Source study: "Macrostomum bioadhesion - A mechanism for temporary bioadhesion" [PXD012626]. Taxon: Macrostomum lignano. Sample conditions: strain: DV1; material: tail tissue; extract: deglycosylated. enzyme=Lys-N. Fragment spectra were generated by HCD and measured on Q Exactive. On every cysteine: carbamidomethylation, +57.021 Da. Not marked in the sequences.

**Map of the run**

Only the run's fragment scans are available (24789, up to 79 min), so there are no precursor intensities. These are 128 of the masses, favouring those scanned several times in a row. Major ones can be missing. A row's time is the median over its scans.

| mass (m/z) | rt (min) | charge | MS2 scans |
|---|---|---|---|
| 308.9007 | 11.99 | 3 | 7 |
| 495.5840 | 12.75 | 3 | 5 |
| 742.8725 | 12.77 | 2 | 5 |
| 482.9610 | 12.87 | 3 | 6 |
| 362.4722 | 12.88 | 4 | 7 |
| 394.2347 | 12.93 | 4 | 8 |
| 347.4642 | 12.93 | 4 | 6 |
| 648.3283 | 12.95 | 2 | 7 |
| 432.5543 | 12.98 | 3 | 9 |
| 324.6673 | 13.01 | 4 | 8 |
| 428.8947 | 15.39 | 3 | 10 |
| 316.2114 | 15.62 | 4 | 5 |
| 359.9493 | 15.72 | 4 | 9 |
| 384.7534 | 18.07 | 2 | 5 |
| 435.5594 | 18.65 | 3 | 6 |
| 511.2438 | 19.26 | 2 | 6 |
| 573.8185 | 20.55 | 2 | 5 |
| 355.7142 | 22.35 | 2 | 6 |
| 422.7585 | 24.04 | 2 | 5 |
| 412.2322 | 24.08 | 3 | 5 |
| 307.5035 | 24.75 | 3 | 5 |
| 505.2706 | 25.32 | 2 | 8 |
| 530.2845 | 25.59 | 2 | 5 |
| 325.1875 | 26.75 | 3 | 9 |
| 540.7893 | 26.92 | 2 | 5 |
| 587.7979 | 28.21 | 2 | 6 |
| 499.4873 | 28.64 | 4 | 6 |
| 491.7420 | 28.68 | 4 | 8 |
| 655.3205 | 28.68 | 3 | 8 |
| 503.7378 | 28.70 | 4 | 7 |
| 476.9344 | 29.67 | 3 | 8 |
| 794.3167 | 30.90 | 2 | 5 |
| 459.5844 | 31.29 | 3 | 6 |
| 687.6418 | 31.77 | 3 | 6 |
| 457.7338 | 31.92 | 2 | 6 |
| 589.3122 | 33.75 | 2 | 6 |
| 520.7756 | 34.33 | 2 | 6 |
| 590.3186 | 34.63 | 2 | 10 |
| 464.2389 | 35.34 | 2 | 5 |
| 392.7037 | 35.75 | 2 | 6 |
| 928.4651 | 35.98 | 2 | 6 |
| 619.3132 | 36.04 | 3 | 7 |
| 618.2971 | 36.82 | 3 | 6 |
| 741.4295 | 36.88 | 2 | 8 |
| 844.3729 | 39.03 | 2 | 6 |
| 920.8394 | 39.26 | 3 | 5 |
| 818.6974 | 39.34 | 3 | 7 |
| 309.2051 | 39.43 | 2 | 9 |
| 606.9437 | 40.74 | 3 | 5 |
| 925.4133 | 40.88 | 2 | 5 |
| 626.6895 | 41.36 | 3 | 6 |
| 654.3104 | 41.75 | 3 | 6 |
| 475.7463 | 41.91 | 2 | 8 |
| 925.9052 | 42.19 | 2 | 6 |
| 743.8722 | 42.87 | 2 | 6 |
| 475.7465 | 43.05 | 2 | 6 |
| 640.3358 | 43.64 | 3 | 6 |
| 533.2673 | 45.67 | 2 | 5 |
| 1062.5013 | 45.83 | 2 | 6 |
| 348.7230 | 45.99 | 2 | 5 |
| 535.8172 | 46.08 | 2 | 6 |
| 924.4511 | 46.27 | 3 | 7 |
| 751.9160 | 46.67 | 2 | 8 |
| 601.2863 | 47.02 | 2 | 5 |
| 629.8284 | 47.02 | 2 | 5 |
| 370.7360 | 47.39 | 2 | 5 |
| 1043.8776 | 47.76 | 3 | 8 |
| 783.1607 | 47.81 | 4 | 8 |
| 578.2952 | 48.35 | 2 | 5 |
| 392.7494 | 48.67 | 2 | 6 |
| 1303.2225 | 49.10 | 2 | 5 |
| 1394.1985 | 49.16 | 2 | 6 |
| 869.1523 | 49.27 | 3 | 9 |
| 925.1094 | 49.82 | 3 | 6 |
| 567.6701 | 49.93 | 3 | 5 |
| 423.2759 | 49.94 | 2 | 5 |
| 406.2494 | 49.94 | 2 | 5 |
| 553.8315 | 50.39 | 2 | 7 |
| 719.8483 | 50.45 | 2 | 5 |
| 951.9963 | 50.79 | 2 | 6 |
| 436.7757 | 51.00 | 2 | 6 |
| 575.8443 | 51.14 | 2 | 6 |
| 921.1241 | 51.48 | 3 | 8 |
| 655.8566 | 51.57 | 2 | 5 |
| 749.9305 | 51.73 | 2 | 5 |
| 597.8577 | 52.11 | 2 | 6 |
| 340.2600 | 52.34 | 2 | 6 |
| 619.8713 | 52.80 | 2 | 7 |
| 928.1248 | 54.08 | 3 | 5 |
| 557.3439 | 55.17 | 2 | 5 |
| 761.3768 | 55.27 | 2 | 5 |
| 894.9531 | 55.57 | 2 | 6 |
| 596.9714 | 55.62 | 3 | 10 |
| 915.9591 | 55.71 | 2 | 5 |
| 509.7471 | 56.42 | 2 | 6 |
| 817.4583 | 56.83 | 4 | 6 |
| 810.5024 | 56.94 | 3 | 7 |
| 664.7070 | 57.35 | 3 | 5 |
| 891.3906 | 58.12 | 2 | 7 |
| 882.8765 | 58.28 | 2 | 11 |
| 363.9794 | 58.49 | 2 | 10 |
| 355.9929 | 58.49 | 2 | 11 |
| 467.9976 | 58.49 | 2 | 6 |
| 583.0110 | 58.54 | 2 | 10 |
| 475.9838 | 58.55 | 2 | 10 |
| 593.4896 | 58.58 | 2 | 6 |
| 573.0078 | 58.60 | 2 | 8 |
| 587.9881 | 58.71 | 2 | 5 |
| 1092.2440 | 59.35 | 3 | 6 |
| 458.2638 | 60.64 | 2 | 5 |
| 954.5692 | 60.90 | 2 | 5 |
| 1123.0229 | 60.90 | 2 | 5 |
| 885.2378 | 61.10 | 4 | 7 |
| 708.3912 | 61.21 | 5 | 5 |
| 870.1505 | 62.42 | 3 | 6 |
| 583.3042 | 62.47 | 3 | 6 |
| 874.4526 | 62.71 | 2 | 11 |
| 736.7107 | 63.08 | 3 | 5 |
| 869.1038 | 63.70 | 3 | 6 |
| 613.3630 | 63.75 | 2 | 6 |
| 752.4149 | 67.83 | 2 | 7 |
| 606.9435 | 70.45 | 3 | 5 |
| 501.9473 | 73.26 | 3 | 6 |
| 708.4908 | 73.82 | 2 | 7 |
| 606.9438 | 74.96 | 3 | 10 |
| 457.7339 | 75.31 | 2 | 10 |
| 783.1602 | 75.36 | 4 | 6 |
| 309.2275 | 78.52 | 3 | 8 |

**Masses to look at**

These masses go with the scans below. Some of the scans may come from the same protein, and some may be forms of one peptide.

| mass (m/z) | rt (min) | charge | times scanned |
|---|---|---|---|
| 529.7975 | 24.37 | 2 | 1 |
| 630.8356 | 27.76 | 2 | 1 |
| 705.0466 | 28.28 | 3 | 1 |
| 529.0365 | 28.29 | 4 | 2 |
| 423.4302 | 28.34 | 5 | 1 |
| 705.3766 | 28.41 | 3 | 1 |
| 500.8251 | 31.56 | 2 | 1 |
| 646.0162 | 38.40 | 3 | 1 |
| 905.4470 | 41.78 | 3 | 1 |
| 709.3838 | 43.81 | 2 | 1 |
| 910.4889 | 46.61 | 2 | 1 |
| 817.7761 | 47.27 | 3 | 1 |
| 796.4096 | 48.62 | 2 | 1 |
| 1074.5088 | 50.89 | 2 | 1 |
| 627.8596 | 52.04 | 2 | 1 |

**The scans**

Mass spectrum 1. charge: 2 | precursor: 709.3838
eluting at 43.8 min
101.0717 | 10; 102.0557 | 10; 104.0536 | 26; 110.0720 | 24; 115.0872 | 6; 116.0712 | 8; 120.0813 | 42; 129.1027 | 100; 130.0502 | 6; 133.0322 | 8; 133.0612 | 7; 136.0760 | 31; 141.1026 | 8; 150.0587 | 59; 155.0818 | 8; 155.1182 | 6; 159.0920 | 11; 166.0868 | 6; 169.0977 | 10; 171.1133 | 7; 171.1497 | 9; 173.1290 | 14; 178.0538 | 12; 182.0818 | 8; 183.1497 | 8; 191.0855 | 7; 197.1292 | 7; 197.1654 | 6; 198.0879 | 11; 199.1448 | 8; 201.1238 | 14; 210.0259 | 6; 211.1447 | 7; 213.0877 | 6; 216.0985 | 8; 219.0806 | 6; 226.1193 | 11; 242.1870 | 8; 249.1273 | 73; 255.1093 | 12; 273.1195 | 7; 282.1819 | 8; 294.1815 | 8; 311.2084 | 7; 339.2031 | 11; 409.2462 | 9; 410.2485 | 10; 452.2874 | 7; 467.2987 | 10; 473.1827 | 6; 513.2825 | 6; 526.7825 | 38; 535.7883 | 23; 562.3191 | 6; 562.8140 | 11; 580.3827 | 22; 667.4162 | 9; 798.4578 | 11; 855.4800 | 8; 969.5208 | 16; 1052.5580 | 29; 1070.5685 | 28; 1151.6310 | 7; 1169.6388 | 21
Interpreted peaks:
  150.0587 y1+ +M
  249.1273 y2+ +V
  242.1870 b2+ +KL
  467.2987 b5+ +GPA
  580.3827 b6+ +L
  667.4162 b7+ +S
  798.4578 b8+ +M
  855.4800 b9+ +G
  969.5208 b10+ +N
  1070.5685 b11+ +T
  535.7883 b11++
  1169.6388 b12+ +V
  282.1819 b3-NH3+
  1052.5580 b11-H2O+
  526.7825 b11-H2O++
  1151.6310 b12-H2O+
  141.1026 int PA-CO
  155.0818 int GP
  169.0977 int PA
  171.1133 int LG
  171.1497 int VV-CO
  173.1290 int LS-CO
  191.0855 int SM-CO
  198.0879 int NT-H2O
  199.1448 int VV
  201.1238 int LS
  216.0985 int NT
  219.0806 int SM
  226.1193 int GPA
  255.1093 int GNT-H2O
  273.1195 int GNT
  339.2031 int LGPA
  104.0536 imm M
Peptide matches:
1. KLGPALSMGNTVVM	firm, 99%
Source protein: aldehyde dehydrogenase (NAD(+)) (A0A1I8IYE2)

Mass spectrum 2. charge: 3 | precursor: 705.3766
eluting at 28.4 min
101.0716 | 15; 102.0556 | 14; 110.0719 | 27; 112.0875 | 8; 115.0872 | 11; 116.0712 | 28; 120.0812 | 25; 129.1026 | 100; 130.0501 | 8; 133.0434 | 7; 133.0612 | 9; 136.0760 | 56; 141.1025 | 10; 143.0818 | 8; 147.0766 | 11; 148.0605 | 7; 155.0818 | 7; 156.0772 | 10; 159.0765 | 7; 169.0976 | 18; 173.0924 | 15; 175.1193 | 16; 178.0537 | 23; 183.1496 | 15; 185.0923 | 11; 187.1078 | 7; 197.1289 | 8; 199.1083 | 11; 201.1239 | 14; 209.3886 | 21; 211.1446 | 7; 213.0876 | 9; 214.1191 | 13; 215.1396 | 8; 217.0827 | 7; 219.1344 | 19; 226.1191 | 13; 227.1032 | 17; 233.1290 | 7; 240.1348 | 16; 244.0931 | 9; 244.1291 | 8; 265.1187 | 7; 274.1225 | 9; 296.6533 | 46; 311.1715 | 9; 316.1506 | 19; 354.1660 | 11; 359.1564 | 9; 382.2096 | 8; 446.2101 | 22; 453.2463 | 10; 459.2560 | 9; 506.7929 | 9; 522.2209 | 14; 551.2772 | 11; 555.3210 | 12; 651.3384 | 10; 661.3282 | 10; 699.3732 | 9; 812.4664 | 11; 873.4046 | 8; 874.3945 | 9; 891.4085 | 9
Interpreted peaks:
  175.1193 y1+ +R
  296.6533 y4++ +CTR
  354.1660 y5++ +D
  891.4085 y7+ +PS
  446.2101 y7++
  551.2772 y9++ +PI
  651.3384 y11++ +VT
  812.4664 b7+
  506.7929 b9++ +VT
  555.3210 b10++ +P
  873.4046 y7-H2O+
  874.3945 y7-NH3+
  141.1025 b3-H2O++
  699.3732 precursor-NH3+++
  316.1506 int DVT
  102.0556 imm E
  112.0875 imm R-NH3
  133.0434 imm C(cam)
Peptide matches:
1. KIGRIEDVTPIPSDCTRR with an M+1 precursor	good, 90%
Source protein: 40S ribosomal protein S14 (BOX15_Mlig021400g1, A0A267F6I6)

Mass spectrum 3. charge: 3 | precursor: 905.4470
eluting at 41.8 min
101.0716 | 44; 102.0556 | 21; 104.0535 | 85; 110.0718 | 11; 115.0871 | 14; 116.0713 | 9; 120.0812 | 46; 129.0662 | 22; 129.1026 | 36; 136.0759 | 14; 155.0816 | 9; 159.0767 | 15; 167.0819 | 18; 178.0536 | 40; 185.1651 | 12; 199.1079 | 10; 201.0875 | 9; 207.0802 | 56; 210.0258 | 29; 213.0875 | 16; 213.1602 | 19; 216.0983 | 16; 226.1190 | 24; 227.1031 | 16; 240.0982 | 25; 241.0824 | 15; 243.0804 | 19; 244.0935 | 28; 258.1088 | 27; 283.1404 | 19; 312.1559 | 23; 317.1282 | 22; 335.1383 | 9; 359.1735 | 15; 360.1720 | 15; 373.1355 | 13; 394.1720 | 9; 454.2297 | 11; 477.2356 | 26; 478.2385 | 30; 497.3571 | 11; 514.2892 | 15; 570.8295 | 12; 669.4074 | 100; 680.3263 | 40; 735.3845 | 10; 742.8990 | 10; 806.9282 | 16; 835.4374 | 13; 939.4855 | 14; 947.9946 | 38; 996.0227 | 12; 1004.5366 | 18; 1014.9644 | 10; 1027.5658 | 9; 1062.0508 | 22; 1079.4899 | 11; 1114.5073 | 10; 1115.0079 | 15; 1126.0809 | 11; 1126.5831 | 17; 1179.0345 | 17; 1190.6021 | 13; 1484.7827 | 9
Interpreted peaks:
  207.0802 y2+ +MG
  335.1383 y3+ +Q
  497.3571 b4+
  669.4074 b6+ +GD
  1027.5658 b9+ +PFN
  514.2892 b9++
  570.8295 b10++ +L
  1484.7827 b13+ +NTE
  742.8990 b13++
  806.9282 b14++ +Q
  835.4374 b15++ +G
  947.9946 b17++ +PQ
  1004.5366 b18++ +I
  1062.0508 b19++ +D
  1126.0809 b20++ +Q
  1190.6021 b21++ +E
  317.1282 y3-H2O+
  939.4855 b17-NH3++
  996.0227 b18-NH3++
  283.1404 int QGP
  359.1735 int PFN
  373.1355 int DQE
  454.2297 int PQID
  101.0716 imm Q
  102.0556 imm E
  104.0535 imm M
  120.0812 imm F
  1126.5831 b20++ isotope
Peptide matches:
1. KRLVGDPFNLNTEQGPQIDQEQMG	firm, 99%
Source protein: aldehyde dehydrogenase (NAD(+)) (A0A1I8IYE2)

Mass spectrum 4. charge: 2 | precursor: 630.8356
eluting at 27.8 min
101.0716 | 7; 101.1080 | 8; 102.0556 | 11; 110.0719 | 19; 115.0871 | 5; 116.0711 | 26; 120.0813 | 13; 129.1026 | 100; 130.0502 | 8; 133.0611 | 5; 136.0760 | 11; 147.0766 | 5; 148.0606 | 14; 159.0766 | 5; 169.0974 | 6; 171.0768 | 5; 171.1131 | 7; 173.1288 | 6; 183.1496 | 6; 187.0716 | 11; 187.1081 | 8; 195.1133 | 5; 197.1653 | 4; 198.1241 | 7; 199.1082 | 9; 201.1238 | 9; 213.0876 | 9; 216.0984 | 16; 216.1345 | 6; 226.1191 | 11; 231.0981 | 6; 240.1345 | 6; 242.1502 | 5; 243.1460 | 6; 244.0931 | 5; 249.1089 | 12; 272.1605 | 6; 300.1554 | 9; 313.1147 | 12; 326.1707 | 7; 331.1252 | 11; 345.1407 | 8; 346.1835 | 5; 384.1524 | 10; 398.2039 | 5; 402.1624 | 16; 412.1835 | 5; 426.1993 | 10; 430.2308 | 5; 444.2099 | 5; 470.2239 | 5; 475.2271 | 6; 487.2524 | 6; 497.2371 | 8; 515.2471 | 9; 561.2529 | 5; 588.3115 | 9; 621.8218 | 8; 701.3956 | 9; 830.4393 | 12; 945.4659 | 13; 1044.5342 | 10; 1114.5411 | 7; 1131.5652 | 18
Interpreted peaks:
  133.0611 y1+ +N
  346.1835 y3+ +RG
  475.2271 y4+ +E
  588.3115 y5+ +I
  701.3956 y6+ +L
  830.4393 y7+ +E
  945.4659 y8+ +D
  1044.5342 y9+ +V
  1131.5652 y10+ +S
  216.1345 b2+ +KS
  430.2308 b4+ +VD
  1114.5411 y10-NH3+
  198.1241 b2-H2O+
  199.1082 b2-NH3+
  101.1080 a1+
  621.8218 precursor-NH3++
  102.0556 imm E
Peptide matches:
1. KSVDELIERGN with an M+1 precursor	firm, 99%
Source protein: aldehyde dehydrogenase (NAD(+)) (A0A1I8IYE2)

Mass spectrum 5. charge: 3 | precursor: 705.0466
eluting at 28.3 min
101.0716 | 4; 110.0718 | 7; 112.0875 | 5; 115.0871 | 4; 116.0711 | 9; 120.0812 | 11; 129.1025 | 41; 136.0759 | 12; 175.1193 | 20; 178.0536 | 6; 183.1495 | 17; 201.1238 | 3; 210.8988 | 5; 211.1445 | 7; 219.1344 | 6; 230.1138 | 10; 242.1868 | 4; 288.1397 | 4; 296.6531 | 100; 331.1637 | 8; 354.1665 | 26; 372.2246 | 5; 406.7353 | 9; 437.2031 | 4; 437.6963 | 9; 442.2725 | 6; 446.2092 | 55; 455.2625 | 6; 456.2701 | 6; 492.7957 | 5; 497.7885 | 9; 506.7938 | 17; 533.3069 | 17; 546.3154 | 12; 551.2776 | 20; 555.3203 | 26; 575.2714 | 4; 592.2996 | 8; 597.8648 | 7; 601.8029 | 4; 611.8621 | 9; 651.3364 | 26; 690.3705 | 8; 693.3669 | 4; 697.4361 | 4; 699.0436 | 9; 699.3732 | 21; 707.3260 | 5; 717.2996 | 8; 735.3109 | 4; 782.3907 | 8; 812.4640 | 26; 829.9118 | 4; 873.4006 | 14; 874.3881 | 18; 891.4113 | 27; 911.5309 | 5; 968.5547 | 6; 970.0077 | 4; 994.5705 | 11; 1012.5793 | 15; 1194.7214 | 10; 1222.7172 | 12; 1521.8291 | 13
Interpreted peaks:
  175.1193 y1+ +R
  592.2996 y4+ +CTR
  296.6531 y4++
  707.3260 y5+ +D
  354.1665 y5++
  891.4113 y7+ +PS
  446.2092 y7++
  551.2776 y9++ +PI
  601.8029 y10++ +T
  651.3364 y11++ +V
  829.9118 y14++ +IED
  242.1868 b2+ +KI
  697.4361 b6+
  812.4640 b7+ +D
  406.7353 b7++
  911.5309 b8+ +V
  456.2701 b8++
  1012.5793 b9+ +T
  506.7938 b9++
  555.3203 b10++ +P
  1222.7172 b11+ +I
  611.8621 b11++
  1521.8291 b14+ +PSD
  970.0077 b17++ +CTR
  575.2714 y4-NH3+
  288.1397 y4-NH3++
  873.4006 y7-H2O+
  874.3881 y7-NH3+
  437.2031 y7-H2O++
  437.6963 y7-NH3++
  994.5705 b9-H2O+
  497.7885 b9-H2O++
  546.3154 b10-H2O++
  1194.7214 a11+
  699.0436 precursor-H2O+++
  699.3732 precursor-NH3+++
  183.1495 int PI-CO
  201.1238 int VT
  211.1445 int PI
  717.2996 int PSDCTR
  112.0875 imm R-NH3
Peptide matches:
1. KIGRIEDVTPIPSDCTRR	firm, 99%
Source protein: 40S ribosomal protein S14 (BOX15_Mlig021400g1, A0A267F6I6)

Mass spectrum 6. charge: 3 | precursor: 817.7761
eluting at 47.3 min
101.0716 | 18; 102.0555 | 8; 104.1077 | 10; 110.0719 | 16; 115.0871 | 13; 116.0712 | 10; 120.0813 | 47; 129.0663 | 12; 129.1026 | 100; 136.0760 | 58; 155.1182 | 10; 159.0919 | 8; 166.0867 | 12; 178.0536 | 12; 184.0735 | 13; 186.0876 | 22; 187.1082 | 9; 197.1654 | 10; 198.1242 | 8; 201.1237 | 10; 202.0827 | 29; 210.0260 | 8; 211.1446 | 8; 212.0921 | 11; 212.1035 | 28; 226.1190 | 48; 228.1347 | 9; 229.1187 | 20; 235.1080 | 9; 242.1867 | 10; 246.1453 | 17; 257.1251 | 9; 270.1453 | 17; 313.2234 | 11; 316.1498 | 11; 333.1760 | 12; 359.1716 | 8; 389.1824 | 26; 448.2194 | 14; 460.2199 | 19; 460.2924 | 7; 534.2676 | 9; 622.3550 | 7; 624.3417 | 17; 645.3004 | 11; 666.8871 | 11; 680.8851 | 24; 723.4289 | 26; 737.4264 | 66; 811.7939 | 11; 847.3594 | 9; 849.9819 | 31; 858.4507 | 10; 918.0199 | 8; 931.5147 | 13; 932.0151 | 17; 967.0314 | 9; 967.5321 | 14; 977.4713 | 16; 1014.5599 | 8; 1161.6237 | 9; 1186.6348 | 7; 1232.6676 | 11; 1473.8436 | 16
Interpreted peaks:
  246.1453 y2+ +NL
  333.1760 y3+ +S
  977.4713 y9+
  242.1867 b2+ +KL
  313.2234 b3+ +A
  460.2924 b4+ +F
  624.3417 b12++
  680.8851 b13++ +L
  1473.8436 b14+ +I
  737.4264 b14++
  849.9819 b16++ +PQ
  931.5147 b17++ +Y
  967.0314 b18++ +A
  228.1347 y2-H2O+
  229.1187 y2-NH3+
  316.1498 y3-NH3+
  257.1251 int AGQ
  389.1824 int PQY
  460.2199 int PQYA
  645.3004 int PQYAGQ
  101.0716 imm Q
  102.0555 imm E
  120.0813 imm F
  136.0760 imm Y
  932.0151 b17++ isotope
  967.5321 b18++ isotope
Peptide matches:
1. KLAFTGSTEVGRLIPQYAGQSNL with an M+1 precursor	tentative, 50%
2. KIAFTGSTEVGRLIPQYAGQSNL with an M+1 precursor	tentative, 50%
I/L variants: identical fragment masses.
Source protein: aldehyde dehydrogenase (NAD(+)) (A0A1I8IYE2)

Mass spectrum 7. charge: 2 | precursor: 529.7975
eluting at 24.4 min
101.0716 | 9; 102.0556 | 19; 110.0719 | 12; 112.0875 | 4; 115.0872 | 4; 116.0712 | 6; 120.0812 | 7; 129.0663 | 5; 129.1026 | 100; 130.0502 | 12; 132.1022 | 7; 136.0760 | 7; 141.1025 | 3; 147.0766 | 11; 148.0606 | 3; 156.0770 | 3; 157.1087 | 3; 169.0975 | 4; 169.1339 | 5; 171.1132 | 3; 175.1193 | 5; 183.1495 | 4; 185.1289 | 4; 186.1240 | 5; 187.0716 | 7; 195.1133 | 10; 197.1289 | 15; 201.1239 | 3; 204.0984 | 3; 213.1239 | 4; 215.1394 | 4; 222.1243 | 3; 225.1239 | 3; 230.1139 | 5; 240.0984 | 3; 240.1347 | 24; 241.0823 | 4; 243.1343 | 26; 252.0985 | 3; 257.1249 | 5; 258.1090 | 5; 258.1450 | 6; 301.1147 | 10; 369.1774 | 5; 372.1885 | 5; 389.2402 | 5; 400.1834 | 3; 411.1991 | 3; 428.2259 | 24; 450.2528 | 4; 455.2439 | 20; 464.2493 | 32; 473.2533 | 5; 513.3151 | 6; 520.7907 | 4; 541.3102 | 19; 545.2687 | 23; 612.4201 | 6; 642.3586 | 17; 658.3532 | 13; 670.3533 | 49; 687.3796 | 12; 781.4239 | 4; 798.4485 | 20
Interpreted peaks:
  132.1022 y1+ +L
  389.2402 y3+ +KE
  428.2259 b4+
  541.3102 b5+ +I
  670.3533 b6+ +E
  798.4485 b7+ +K
  464.2493 b8++ +E
  243.1343 y2-H2O+
  411.1991 b4-NH3+
  781.4239 b7-NH3+
  455.2439 b8-H2O++
  513.3151 a5+
  642.3586 a6+
  520.7907 precursor-H2O++
  102.0556 imm E
  112.0875 imm R-NH3
Peptide matches:
1. RAAEIEKEL	firm, 99%
Source protein: alanine transaminase (A0A1I8GBC8)

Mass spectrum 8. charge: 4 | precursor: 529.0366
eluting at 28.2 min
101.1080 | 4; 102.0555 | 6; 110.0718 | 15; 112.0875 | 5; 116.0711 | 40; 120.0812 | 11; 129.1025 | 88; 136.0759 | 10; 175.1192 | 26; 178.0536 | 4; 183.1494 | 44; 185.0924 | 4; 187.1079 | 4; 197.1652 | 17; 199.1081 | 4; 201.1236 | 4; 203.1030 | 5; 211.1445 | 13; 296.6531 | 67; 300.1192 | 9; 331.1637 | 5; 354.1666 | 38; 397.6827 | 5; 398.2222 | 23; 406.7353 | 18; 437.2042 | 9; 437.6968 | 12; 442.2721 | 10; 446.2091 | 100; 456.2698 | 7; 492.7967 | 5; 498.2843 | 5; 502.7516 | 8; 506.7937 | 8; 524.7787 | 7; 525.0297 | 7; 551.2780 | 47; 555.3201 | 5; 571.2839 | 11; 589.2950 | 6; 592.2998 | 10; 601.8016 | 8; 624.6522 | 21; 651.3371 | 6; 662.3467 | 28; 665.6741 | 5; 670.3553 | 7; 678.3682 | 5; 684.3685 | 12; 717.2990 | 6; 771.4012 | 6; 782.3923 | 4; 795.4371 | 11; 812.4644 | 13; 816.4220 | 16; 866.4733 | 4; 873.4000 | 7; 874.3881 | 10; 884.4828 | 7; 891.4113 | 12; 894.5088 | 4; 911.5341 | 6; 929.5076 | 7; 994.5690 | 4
Same neutral mass as scan 5, at another charge and at about the same time. Shared peaks include scan 5's y4+, y4++, y5++, y7+, y7++, y9++, y10++ and y11++.
Interpreted peaks:
  175.1192 y1+ +R
  592.2998 y4+ +CTR
  296.6531 y4++
  354.1666 y5++ +D
  397.6827 y6++ +S
  891.4113 y7+ +P
  446.2091 y7++
  502.7516 y8++ +I
  551.2780 y9++ +P
  601.8016 y10++ +T
  651.3371 y11++ +V
  624.6522 y16+++
  662.3467 y17+++ +I
  812.4644 b7+
  406.7353 b7++
  911.5341 b8+ +V
  456.2698 b8++
  506.7937 b9++ +T
  555.3201 b10++ +P
  873.4000 y7-H2O+
  874.3881 y7-NH3+
  437.2042 y7-H2O++
  437.6968 y7-NH3++
  795.4371 b7-NH3+
  398.2222 b7-NH3++
  894.5088 b8-NH3+
  994.5690 b9-H2O+
  498.2843 b9-NH3++
  101.1080 a1+
  524.7787 precursor-NH3++++
  183.1494 int PI-CO
  185.0924 int PS
  199.1081 int TP
  201.1236 int VT
  211.1445 int PI
  300.1192 int PSD
  717.2990 int PSDCTR
  102.0555 imm E
  112.0875 imm R-NH3
  525.0297 precursor-NH3++++ isotope
Peptide matches:
1. KIGRIEDVTPIPSDCTRR	firm, 99%
Source protein: 40S ribosomal protein S14 (BOX15_Mlig021400g1, A0A267F6I6)

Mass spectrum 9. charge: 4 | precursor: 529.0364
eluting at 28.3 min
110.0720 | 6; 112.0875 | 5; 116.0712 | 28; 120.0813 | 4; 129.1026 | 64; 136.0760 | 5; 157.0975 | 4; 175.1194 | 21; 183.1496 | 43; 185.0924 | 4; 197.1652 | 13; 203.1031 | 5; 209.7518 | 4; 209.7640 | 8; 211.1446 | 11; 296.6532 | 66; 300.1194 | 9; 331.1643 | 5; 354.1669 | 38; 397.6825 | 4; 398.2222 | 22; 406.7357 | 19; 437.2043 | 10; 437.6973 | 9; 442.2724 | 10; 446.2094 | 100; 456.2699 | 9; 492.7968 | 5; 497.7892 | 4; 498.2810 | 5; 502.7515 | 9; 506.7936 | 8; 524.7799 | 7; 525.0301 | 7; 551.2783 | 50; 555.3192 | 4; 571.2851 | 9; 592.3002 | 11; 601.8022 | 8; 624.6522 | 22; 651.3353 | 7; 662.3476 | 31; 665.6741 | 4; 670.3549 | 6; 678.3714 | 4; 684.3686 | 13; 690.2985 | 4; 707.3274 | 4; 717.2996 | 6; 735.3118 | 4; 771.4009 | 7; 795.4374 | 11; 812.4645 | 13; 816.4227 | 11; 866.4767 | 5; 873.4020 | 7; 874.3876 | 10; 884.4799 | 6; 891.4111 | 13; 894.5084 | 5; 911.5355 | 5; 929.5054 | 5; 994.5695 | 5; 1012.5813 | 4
Same precursor as scan 8 and at about the same time. Shared peaks include scan 8's y7+, y7++, y8++, y9++, y10++, y11++, y16+++ and y17+++.
Interpreted peaks:
  175.1194 y1+ +R
  592.3002 y4+ +CTR
  296.6532 y4++
  707.3274 y5+ +D
  354.1669 y5++
  397.6825 y6++ +S
  891.4111 y7+ +P
  446.2094 y7++
  502.7515 y8++ +I
  551.2783 y9++ +P
  601.8022 y10++ +T
  651.3353 y11++ +V
  624.6522 y16+++
  662.3476 y17+++ +I
  812.4645 b7+
  406.7357 b7++
  911.5355 b8+ +V
  456.2699 b8++
  1012.5813 b9+ +T
  506.7936 b9++
  555.3192 b10++ +P
  690.2985 y5-NH3+
  873.4020 y7-H2O+
  874.3876 y7-NH3+
  437.2043 y7-H2O++
  437.6973 y7-NH3++
  795.4374 b7-NH3+
  398.2222 b7-NH3++
  894.5084 b8-NH3+
  994.5695 b9-H2O+
  497.7892 b9-H2O++
  498.2810 b9-NH3++
  524.7799 precursor-NH3++++
  157.0975 int PS-CO
  183.1496 int PI-CO
  185.0924 int PS
  211.1446 int PI
  300.1194 int PSD
  717.2996 int PSDCTR
  112.0875 imm R-NH3
  525.0301 precursor-NH3++++ isotope
Peptide matches:
1. KIGRIEDVTPIPSDCTRR	firm, 99%
Source protein: 40S ribosomal protein S14 (BOX15_Mlig021400g1, A0A267F6I6)

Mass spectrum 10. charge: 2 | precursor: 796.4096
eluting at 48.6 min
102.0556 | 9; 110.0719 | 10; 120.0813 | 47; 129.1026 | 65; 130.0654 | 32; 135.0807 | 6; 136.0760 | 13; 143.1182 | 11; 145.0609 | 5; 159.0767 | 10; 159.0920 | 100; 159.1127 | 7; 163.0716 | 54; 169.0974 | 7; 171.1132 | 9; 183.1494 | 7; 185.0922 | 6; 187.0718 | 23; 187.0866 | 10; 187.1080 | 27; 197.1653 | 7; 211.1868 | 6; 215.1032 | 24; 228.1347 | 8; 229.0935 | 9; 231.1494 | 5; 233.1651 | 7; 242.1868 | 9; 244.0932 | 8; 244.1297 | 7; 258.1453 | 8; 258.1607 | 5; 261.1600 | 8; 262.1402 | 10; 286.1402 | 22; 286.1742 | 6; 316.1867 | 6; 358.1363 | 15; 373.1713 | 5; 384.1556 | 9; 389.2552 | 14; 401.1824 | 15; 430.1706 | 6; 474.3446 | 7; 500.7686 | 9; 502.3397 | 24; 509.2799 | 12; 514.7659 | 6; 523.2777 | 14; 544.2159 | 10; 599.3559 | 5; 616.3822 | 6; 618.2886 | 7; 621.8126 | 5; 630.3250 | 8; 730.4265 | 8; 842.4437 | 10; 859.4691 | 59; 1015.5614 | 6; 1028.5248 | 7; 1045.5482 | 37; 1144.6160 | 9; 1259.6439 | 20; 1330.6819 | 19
Interpreted peaks:
  163.0716 y2+ +SG
  262.1402 y3+ +V
  242.1868 b2+ +KL
  389.2552 b3+ +F
  502.3397 b4+ +I
  616.3822 b5+ +N
  730.4265 b6+ +N
  859.4691 b7+ +E
  1045.5482 b8+ +W
  523.2777 b8++
  1144.6160 b9+ +V
  1259.6439 b10+ +D
  630.3250 b10++
  1330.6819 b11+ +A
  145.0609 y2-H2O+
  244.1297 y3-H2O+
  599.3559 b5-NH3+
  842.4437 b7-NH3+
  1028.5248 b8-NH3+
  514.7659 b8-NH3++
  621.8126 b10-NH3++
  474.3446 a4+
  143.1182 int AV-CO
  159.0767 int DA-CO
  159.1127 int VS-CO
  169.0974 int VS-H2O
  171.1132 int AV
  187.0718 int DA
  187.1080 int VS
  215.1032 int VD
  228.1347 int IN
  229.0935 int NN
  233.1651 int LF-CO
  244.0932 int NE
  258.1453 int AVS
  261.1600 int LF
  286.1402 int VDA
  358.1363 int NNE
  373.1713 int DAVS
  401.1824 int WVD
  430.1706 int NEW
  544.2159 int NNEW
  102.0556 imm E
  120.0813 imm F
  159.0920 imm W
Peptide matches:
1. KLFINNEWVDAVSG	firm, 99%
Source protein: aldehyde dehydrogenase (NAD(+)) (A0A1I8IYE2)

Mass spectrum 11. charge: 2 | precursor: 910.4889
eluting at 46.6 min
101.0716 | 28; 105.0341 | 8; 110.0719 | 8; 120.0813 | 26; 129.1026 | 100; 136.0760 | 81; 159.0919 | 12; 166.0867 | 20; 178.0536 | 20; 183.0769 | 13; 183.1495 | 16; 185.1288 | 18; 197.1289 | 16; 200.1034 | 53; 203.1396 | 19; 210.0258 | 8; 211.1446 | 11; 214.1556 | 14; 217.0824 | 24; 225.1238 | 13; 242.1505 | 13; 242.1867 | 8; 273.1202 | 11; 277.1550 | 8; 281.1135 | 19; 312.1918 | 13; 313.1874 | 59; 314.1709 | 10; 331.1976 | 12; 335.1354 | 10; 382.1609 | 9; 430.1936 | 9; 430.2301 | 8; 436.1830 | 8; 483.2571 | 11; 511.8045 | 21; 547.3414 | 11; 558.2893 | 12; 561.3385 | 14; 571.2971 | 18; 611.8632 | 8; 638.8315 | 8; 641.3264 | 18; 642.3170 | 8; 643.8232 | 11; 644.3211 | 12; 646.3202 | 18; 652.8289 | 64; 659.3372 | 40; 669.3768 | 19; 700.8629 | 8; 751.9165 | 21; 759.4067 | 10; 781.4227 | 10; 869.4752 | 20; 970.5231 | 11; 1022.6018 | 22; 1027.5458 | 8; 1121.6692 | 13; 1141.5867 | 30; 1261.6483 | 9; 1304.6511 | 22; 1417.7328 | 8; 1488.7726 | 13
Interpreted peaks:
  203.1396 y2+ +LA
  331.1976 y3+ +Q
  430.2301 b4+
  558.2893 b5+ +Q
  659.3372 b6+ +T
  869.4752 b8+ +PL
  970.5231 b9+ +T
  1027.5458 b10+ +G
  1141.5867 b11+ +N
  571.2971 b11++
  1304.6511 b12+ +Y
  652.8289 b12++
  1417.7328 b13+ +L
  1488.7726 b14+ +A
  185.1288 y2-H2O+
  313.1874 y3-H2O+
  314.1709 y3-NH3+
  641.3264 b6-H2O+
  642.3170 b6-NH3+
  643.8232 b12-H2O++
  644.3211 b12-NH3++
  700.8629 b13-NH3++
  273.1202 int TGN
  312.1918 int TPL
  335.1354 int GNY
  430.1936 int TAEQ
  436.1830 int TGNY
  483.2571 int PLTGN
  646.3202 int PLTGNY
  101.0716 imm Q
  136.0760 imm Y
Peptide matches:
1. KTAEQTPLTGNYLAQLA with an M+1 precursor	firm, 99%
Source protein: aldehyde dehydrogenase (NAD(+)) (A0A1I8IYE2)

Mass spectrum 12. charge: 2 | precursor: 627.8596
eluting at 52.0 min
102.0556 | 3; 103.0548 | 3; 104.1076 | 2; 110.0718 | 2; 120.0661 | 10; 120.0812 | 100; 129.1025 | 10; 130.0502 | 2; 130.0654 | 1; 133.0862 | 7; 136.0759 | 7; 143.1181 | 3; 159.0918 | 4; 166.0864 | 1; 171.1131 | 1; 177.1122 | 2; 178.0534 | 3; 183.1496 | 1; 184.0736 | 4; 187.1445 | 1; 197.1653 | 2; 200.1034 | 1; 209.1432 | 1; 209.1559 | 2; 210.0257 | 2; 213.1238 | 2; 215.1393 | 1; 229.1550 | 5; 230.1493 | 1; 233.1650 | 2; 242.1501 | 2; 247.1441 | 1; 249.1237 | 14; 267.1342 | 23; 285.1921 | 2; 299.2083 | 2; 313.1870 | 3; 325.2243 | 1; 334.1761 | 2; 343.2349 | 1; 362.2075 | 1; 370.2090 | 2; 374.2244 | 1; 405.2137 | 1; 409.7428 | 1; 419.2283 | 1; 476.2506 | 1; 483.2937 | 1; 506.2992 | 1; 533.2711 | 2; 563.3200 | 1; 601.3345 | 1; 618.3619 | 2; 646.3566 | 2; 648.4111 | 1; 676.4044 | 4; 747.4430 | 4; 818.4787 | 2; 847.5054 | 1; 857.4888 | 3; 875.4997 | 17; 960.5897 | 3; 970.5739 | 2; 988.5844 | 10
Interpreted peaks:
  120.0661 y1+ +T
  267.1342 y2+ +F
  230.1493 b2+ +KT
  343.2349 b3+ +I
  506.2992 b4+ +Y
  563.3200 b5+ +G
  676.4044 b6+ +L
  747.4430 b7+ +A
  374.2244 b7++
  818.4787 b8+ +A
  409.7428 b8++
  875.4997 b9+ +G
  988.5844 b10+ +I
  102.0556 y1-H2O+
  249.1237 y2-H2O+
  362.2075 y3-H2O+
  419.2283 y4-H2O+
  213.1238 b2-NH3+
  325.2243 b3-H2O+
  857.4888 b9-H2O+
  970.5739 b10-H2O+
  648.4111 a6+
  847.5054 a9+
  960.5897 a10+
  143.1181 int GL-CO
  171.1131 int GL
  187.1445 int TI-CO
  200.1034 int AAG
  215.1393 int TI
  242.1501 int GLA
  313.1870 int GLAA
  334.1761 int IYG
  405.2137 int YGLA
  120.0812 imm F
  136.0759 imm Y
Peptide matches:
1. KTIYGLAAGIFT	firm, 99%
Source protein: aldehyde dehydrogenase (NAD(+)) (A0A1I8IYE2)

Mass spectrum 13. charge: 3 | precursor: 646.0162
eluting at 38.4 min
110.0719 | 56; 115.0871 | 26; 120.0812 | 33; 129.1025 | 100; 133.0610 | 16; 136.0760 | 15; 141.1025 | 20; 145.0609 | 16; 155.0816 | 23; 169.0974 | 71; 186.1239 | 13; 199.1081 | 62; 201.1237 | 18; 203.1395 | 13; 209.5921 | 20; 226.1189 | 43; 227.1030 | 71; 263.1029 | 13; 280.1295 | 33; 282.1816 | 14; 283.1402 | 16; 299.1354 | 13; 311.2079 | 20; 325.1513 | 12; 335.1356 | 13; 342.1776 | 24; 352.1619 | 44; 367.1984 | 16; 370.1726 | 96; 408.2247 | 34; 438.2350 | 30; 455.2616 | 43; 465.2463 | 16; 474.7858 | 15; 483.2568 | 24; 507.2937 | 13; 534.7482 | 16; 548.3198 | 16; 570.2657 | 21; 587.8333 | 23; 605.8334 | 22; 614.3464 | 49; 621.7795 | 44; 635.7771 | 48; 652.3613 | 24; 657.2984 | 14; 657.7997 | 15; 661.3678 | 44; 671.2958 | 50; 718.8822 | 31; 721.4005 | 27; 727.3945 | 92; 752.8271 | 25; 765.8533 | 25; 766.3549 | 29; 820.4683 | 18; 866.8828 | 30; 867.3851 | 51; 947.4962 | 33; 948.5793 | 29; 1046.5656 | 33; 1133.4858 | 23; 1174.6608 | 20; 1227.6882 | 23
Interpreted peaks:
  133.0610 y1+ +N
  280.1295 y2+ +F
  408.2247 y3+ +K
  507.2937 y4+ +V
  367.1984 y6++ +PE
  1227.6882 y10+
  614.3464 y10++
  727.3945 y12++ +PE
  145.0609 b2+ +SG
  299.1354 b4+ +GP
  370.1726 b5+ +A
  483.2568 b6+ +I
  263.1029 y2-NH3+
  605.8334 y10-NH3++
  718.8822 y12-NH3++
  352.1619 b5-H2O+
  465.2463 b6-H2O+
  342.1776 a5+
  455.2616 a6+
  226.1189 int GPA
  282.1816 int PAI
  283.1402 int GGPA
  721.4005 int PEPIRQ
  120.0812 imm F
Peptide matches:
1. SGGPAIPEPIRQPEVKFN	firm, 99%
Source protein: aldehyde dehydrogenase (NAD(+)) (A0A1I8IYE2)

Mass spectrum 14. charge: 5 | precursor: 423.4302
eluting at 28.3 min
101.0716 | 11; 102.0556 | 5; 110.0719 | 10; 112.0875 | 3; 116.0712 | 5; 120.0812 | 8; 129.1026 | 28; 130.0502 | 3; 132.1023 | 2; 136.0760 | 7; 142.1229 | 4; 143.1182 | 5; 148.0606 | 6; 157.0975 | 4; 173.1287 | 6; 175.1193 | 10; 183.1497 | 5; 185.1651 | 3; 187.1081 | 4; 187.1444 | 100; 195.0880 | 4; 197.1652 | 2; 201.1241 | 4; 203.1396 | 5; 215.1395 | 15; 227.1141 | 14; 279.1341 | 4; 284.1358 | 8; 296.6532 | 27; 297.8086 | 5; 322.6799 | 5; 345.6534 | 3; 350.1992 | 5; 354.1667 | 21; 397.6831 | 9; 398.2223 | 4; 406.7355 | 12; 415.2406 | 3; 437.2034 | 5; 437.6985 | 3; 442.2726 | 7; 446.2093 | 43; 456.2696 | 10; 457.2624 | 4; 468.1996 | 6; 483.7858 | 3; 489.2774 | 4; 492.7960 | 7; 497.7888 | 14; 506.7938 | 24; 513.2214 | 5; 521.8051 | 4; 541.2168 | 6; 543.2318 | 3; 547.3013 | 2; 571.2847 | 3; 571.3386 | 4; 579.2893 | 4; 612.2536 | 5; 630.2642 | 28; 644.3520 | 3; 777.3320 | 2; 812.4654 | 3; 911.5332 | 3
Same neutral mass as scan 9, at another charge and at about the same time. Shared peaks include scan 9's b8+, b8++, b9++, y1+, y4++, y5++, y6++ and y7++.
Interpreted peaks:
  175.1193 y1+ +R
  296.6532 y4++ +CTR
  354.1667 y5++ +D
  397.6831 y6++ +S
  446.2093 y7++ +P
  297.8086 y7+++
  812.4654 b7+
  406.7355 b7++
  911.5332 b8+ +V
  456.2696 b8++
  506.7938 b9++ +T
  415.2406 y3-NH3+
  345.6534 y5-NH3++
  777.3320 y6-NH3+
  437.2034 y7-H2O++
  437.6985 y7-NH3++
  398.2223 b7-NH3++
  497.7888 b9-H2O++
  102.0556 imm E
  112.0875 imm R-NH3
Peptide matches:
1. KIGRIEDVTPIPSDCTRR	good, 90%
Source protein: 40S ribosomal protein S14 (BOX15_Mlig021400g1, A0A267F6I6)

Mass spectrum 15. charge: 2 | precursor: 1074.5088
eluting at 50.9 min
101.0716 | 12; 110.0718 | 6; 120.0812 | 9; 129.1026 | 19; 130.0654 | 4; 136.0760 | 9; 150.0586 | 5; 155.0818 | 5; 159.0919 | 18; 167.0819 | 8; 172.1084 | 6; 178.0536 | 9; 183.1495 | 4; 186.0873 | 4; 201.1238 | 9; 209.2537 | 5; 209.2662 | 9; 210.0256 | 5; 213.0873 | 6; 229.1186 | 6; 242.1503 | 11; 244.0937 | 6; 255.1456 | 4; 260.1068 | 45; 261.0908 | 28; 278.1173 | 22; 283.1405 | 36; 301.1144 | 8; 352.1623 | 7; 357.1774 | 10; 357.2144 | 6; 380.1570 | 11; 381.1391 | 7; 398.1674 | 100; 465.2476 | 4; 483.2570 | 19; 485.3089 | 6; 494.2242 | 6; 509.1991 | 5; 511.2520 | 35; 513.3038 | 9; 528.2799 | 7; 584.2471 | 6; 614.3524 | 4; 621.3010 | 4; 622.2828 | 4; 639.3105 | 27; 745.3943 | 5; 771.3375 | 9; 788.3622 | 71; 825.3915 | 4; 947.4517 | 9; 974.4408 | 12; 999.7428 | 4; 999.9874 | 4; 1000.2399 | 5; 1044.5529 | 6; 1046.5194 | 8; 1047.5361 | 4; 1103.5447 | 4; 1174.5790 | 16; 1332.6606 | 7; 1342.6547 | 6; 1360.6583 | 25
Interpreted peaks:
  150.0586 y1+ +M
  278.1173 y2+ +Q
  788.3622 y7+
  974.4408 y8+ +W
  357.2144 b3+ +KID
  513.3038 b5+ +GV
  614.3524 b6+ +T
  745.3943 b7+ +M
  947.4517 b9+ +SD
  1046.5194 b10+ +V
  1103.5447 b11+ +G
  1174.5790 b12+ +A
  1360.6583 b13+ +W
  999.9874 b19++
  260.1068 y2-H2O+
  261.0908 y2-NH3+
  771.3375 y7-NH3+
  1342.6547 b13-H2O+
  485.3089 a5+
  1332.6606 a13+
  283.1405 int PGQ
  301.1144 int GQD
  357.1774 int QDI
  398.1674 int PGQD
  511.2520 int PGQDI
  639.3105 int PGQDIQ
  101.0716 imm Q
  159.0919 imm W
Peptide matches:
1. KIDGVTMSDVGAWPGQDIQM	firm, 99%
Source protein: Ig-like domain-containing protein (A0A1I8JH64)

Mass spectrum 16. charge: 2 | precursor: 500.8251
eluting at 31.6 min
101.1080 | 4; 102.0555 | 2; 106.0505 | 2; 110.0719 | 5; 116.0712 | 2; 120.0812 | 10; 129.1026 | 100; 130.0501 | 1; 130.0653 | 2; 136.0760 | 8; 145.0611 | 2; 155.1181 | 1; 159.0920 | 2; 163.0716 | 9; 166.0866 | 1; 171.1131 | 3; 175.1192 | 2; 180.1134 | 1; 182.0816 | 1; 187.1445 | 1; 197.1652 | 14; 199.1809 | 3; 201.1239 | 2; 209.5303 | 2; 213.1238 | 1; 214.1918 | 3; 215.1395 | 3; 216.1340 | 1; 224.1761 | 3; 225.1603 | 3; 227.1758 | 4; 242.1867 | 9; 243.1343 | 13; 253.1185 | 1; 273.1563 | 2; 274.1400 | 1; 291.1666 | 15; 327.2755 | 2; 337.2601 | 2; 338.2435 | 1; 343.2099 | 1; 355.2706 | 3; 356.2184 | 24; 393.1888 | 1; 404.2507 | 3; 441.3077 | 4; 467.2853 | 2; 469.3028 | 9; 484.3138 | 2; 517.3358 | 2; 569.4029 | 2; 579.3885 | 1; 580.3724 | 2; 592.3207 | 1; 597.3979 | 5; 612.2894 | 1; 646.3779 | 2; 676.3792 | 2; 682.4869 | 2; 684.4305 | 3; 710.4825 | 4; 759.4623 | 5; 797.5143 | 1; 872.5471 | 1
Interpreted peaks:
  163.0716 y2+ +SG
  291.1666 y3+ +K
  404.2507 y4+ +I
  517.3358 y5+ +L
  646.3779 y6+ +E
  759.4623 y7+ +L
  872.5471 y8+ +I
  242.1867 b2+ +KI
  355.2706 b3+ +L
  484.3138 b4+ +E
  597.3979 b5+ +L
  710.4825 b6+ +I
  145.0611 y2-H2O+
  273.1563 y3-H2O+
  274.1400 y3-NH3+
  224.1761 b2-H2O+
  225.1603 b2-NH3+
  337.2601 b3-H2O+
  338.2435 b3-NH3+
  467.2853 b4-NH3+
  579.3885 b5-H2O+
  580.3724 b5-NH3+
  101.1080 a1+
  214.1918 a2+
  327.2755 a3+
  569.4029 a5+
  682.4869 a6+
  356.2184 int ILE
  469.3028 int ILEL
  102.0555 imm E
Peptide matches:
1. KILELIKSG	firm, 99%
Source protein: aldehyde dehydrogenase (NAD(+)) (A0A1I8IYE2)

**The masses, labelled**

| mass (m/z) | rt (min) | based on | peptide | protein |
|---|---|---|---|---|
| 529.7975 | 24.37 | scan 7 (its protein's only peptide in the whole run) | RAAEIEKEL | alanine transaminase (A0A1I8GBC8) (rests on one peptide) |
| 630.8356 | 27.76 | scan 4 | KSVDELIERGN with an M+1 precursor | aldehyde dehydrogenase (NAD(+)) (A0A1I8IYE2) |
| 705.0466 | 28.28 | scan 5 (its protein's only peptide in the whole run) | KIGRIEDVTPIPSDCTRR | 40S ribosomal protein S14 (A0A267F6I6) (rests on one peptide) |
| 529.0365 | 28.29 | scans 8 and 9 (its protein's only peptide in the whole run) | KIGRIEDVTPIPSDCTRR | 40S ribosomal protein S14 (A0A267F6I6) (rests on one peptide) |
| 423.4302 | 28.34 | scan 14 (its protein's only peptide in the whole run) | KIGRIEDVTPIPSDCTRR | 40S ribosomal protein S14 (A0A267F6I6) (rests on one peptide) |
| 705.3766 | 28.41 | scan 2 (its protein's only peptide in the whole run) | KIGRIEDVTPIPSDCTRR with an M+1 precursor | 40S ribosomal protein S14 (A0A267F6I6) (rests on one peptide) |
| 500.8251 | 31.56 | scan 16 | KILELIKSG | aldehyde dehydrogenase (NAD(+)) (A0A1I8IYE2) |
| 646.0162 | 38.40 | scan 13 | SGGPAIPEPIRQPEVKFN | aldehyde dehydrogenase (NAD(+)) (A0A1I8IYE2) |
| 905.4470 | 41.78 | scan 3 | KRLVGDPFNLNTEQGPQIDQEQMG | aldehyde dehydrogenase (NAD(+)) (A0A1I8IYE2) |
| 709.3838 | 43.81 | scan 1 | KLGPALSMGNTVVM | aldehyde dehydrogenase (NAD(+)) (A0A1I8IYE2) |
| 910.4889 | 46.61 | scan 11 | KTAEQTPLTGNYLAQLA with an M+1 precursor | aldehyde dehydrogenase (NAD(+)) (A0A1I8IYE2) |
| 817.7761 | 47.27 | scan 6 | KLAFTGSTEVGRLIPQYAGQSNL with an M+1 precursor (I or L uncertain) | aldehyde dehydrogenase (NAD(+)) (A0A1I8IYE2) |
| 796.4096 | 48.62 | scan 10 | KLFINNEWVDAVSG | aldehyde dehydrogenase (NAD(+)) (A0A1I8IYE2) |
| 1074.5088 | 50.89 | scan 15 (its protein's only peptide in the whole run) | KIDGVTMSDVGAWPGQDIQM | Ig-like domain-containing protein (A0A1I8JH64) (rests on one peptide) |
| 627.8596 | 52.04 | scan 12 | KTIYGLAAGIFT | aldehyde dehydrogenase (NAD(+)) (A0A1I8IYE2) |

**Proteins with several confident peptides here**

- Scans 1, 3, 4, 6, 10, 11, 12, 13 and 16: 9 peptides of aldehyde dehydrogenase (NAD(+)) (A0A1I8IYE2). These scans cover residues 541-572, 716-746, 778-800, 866-898 and 949-971 of its 1157 residues.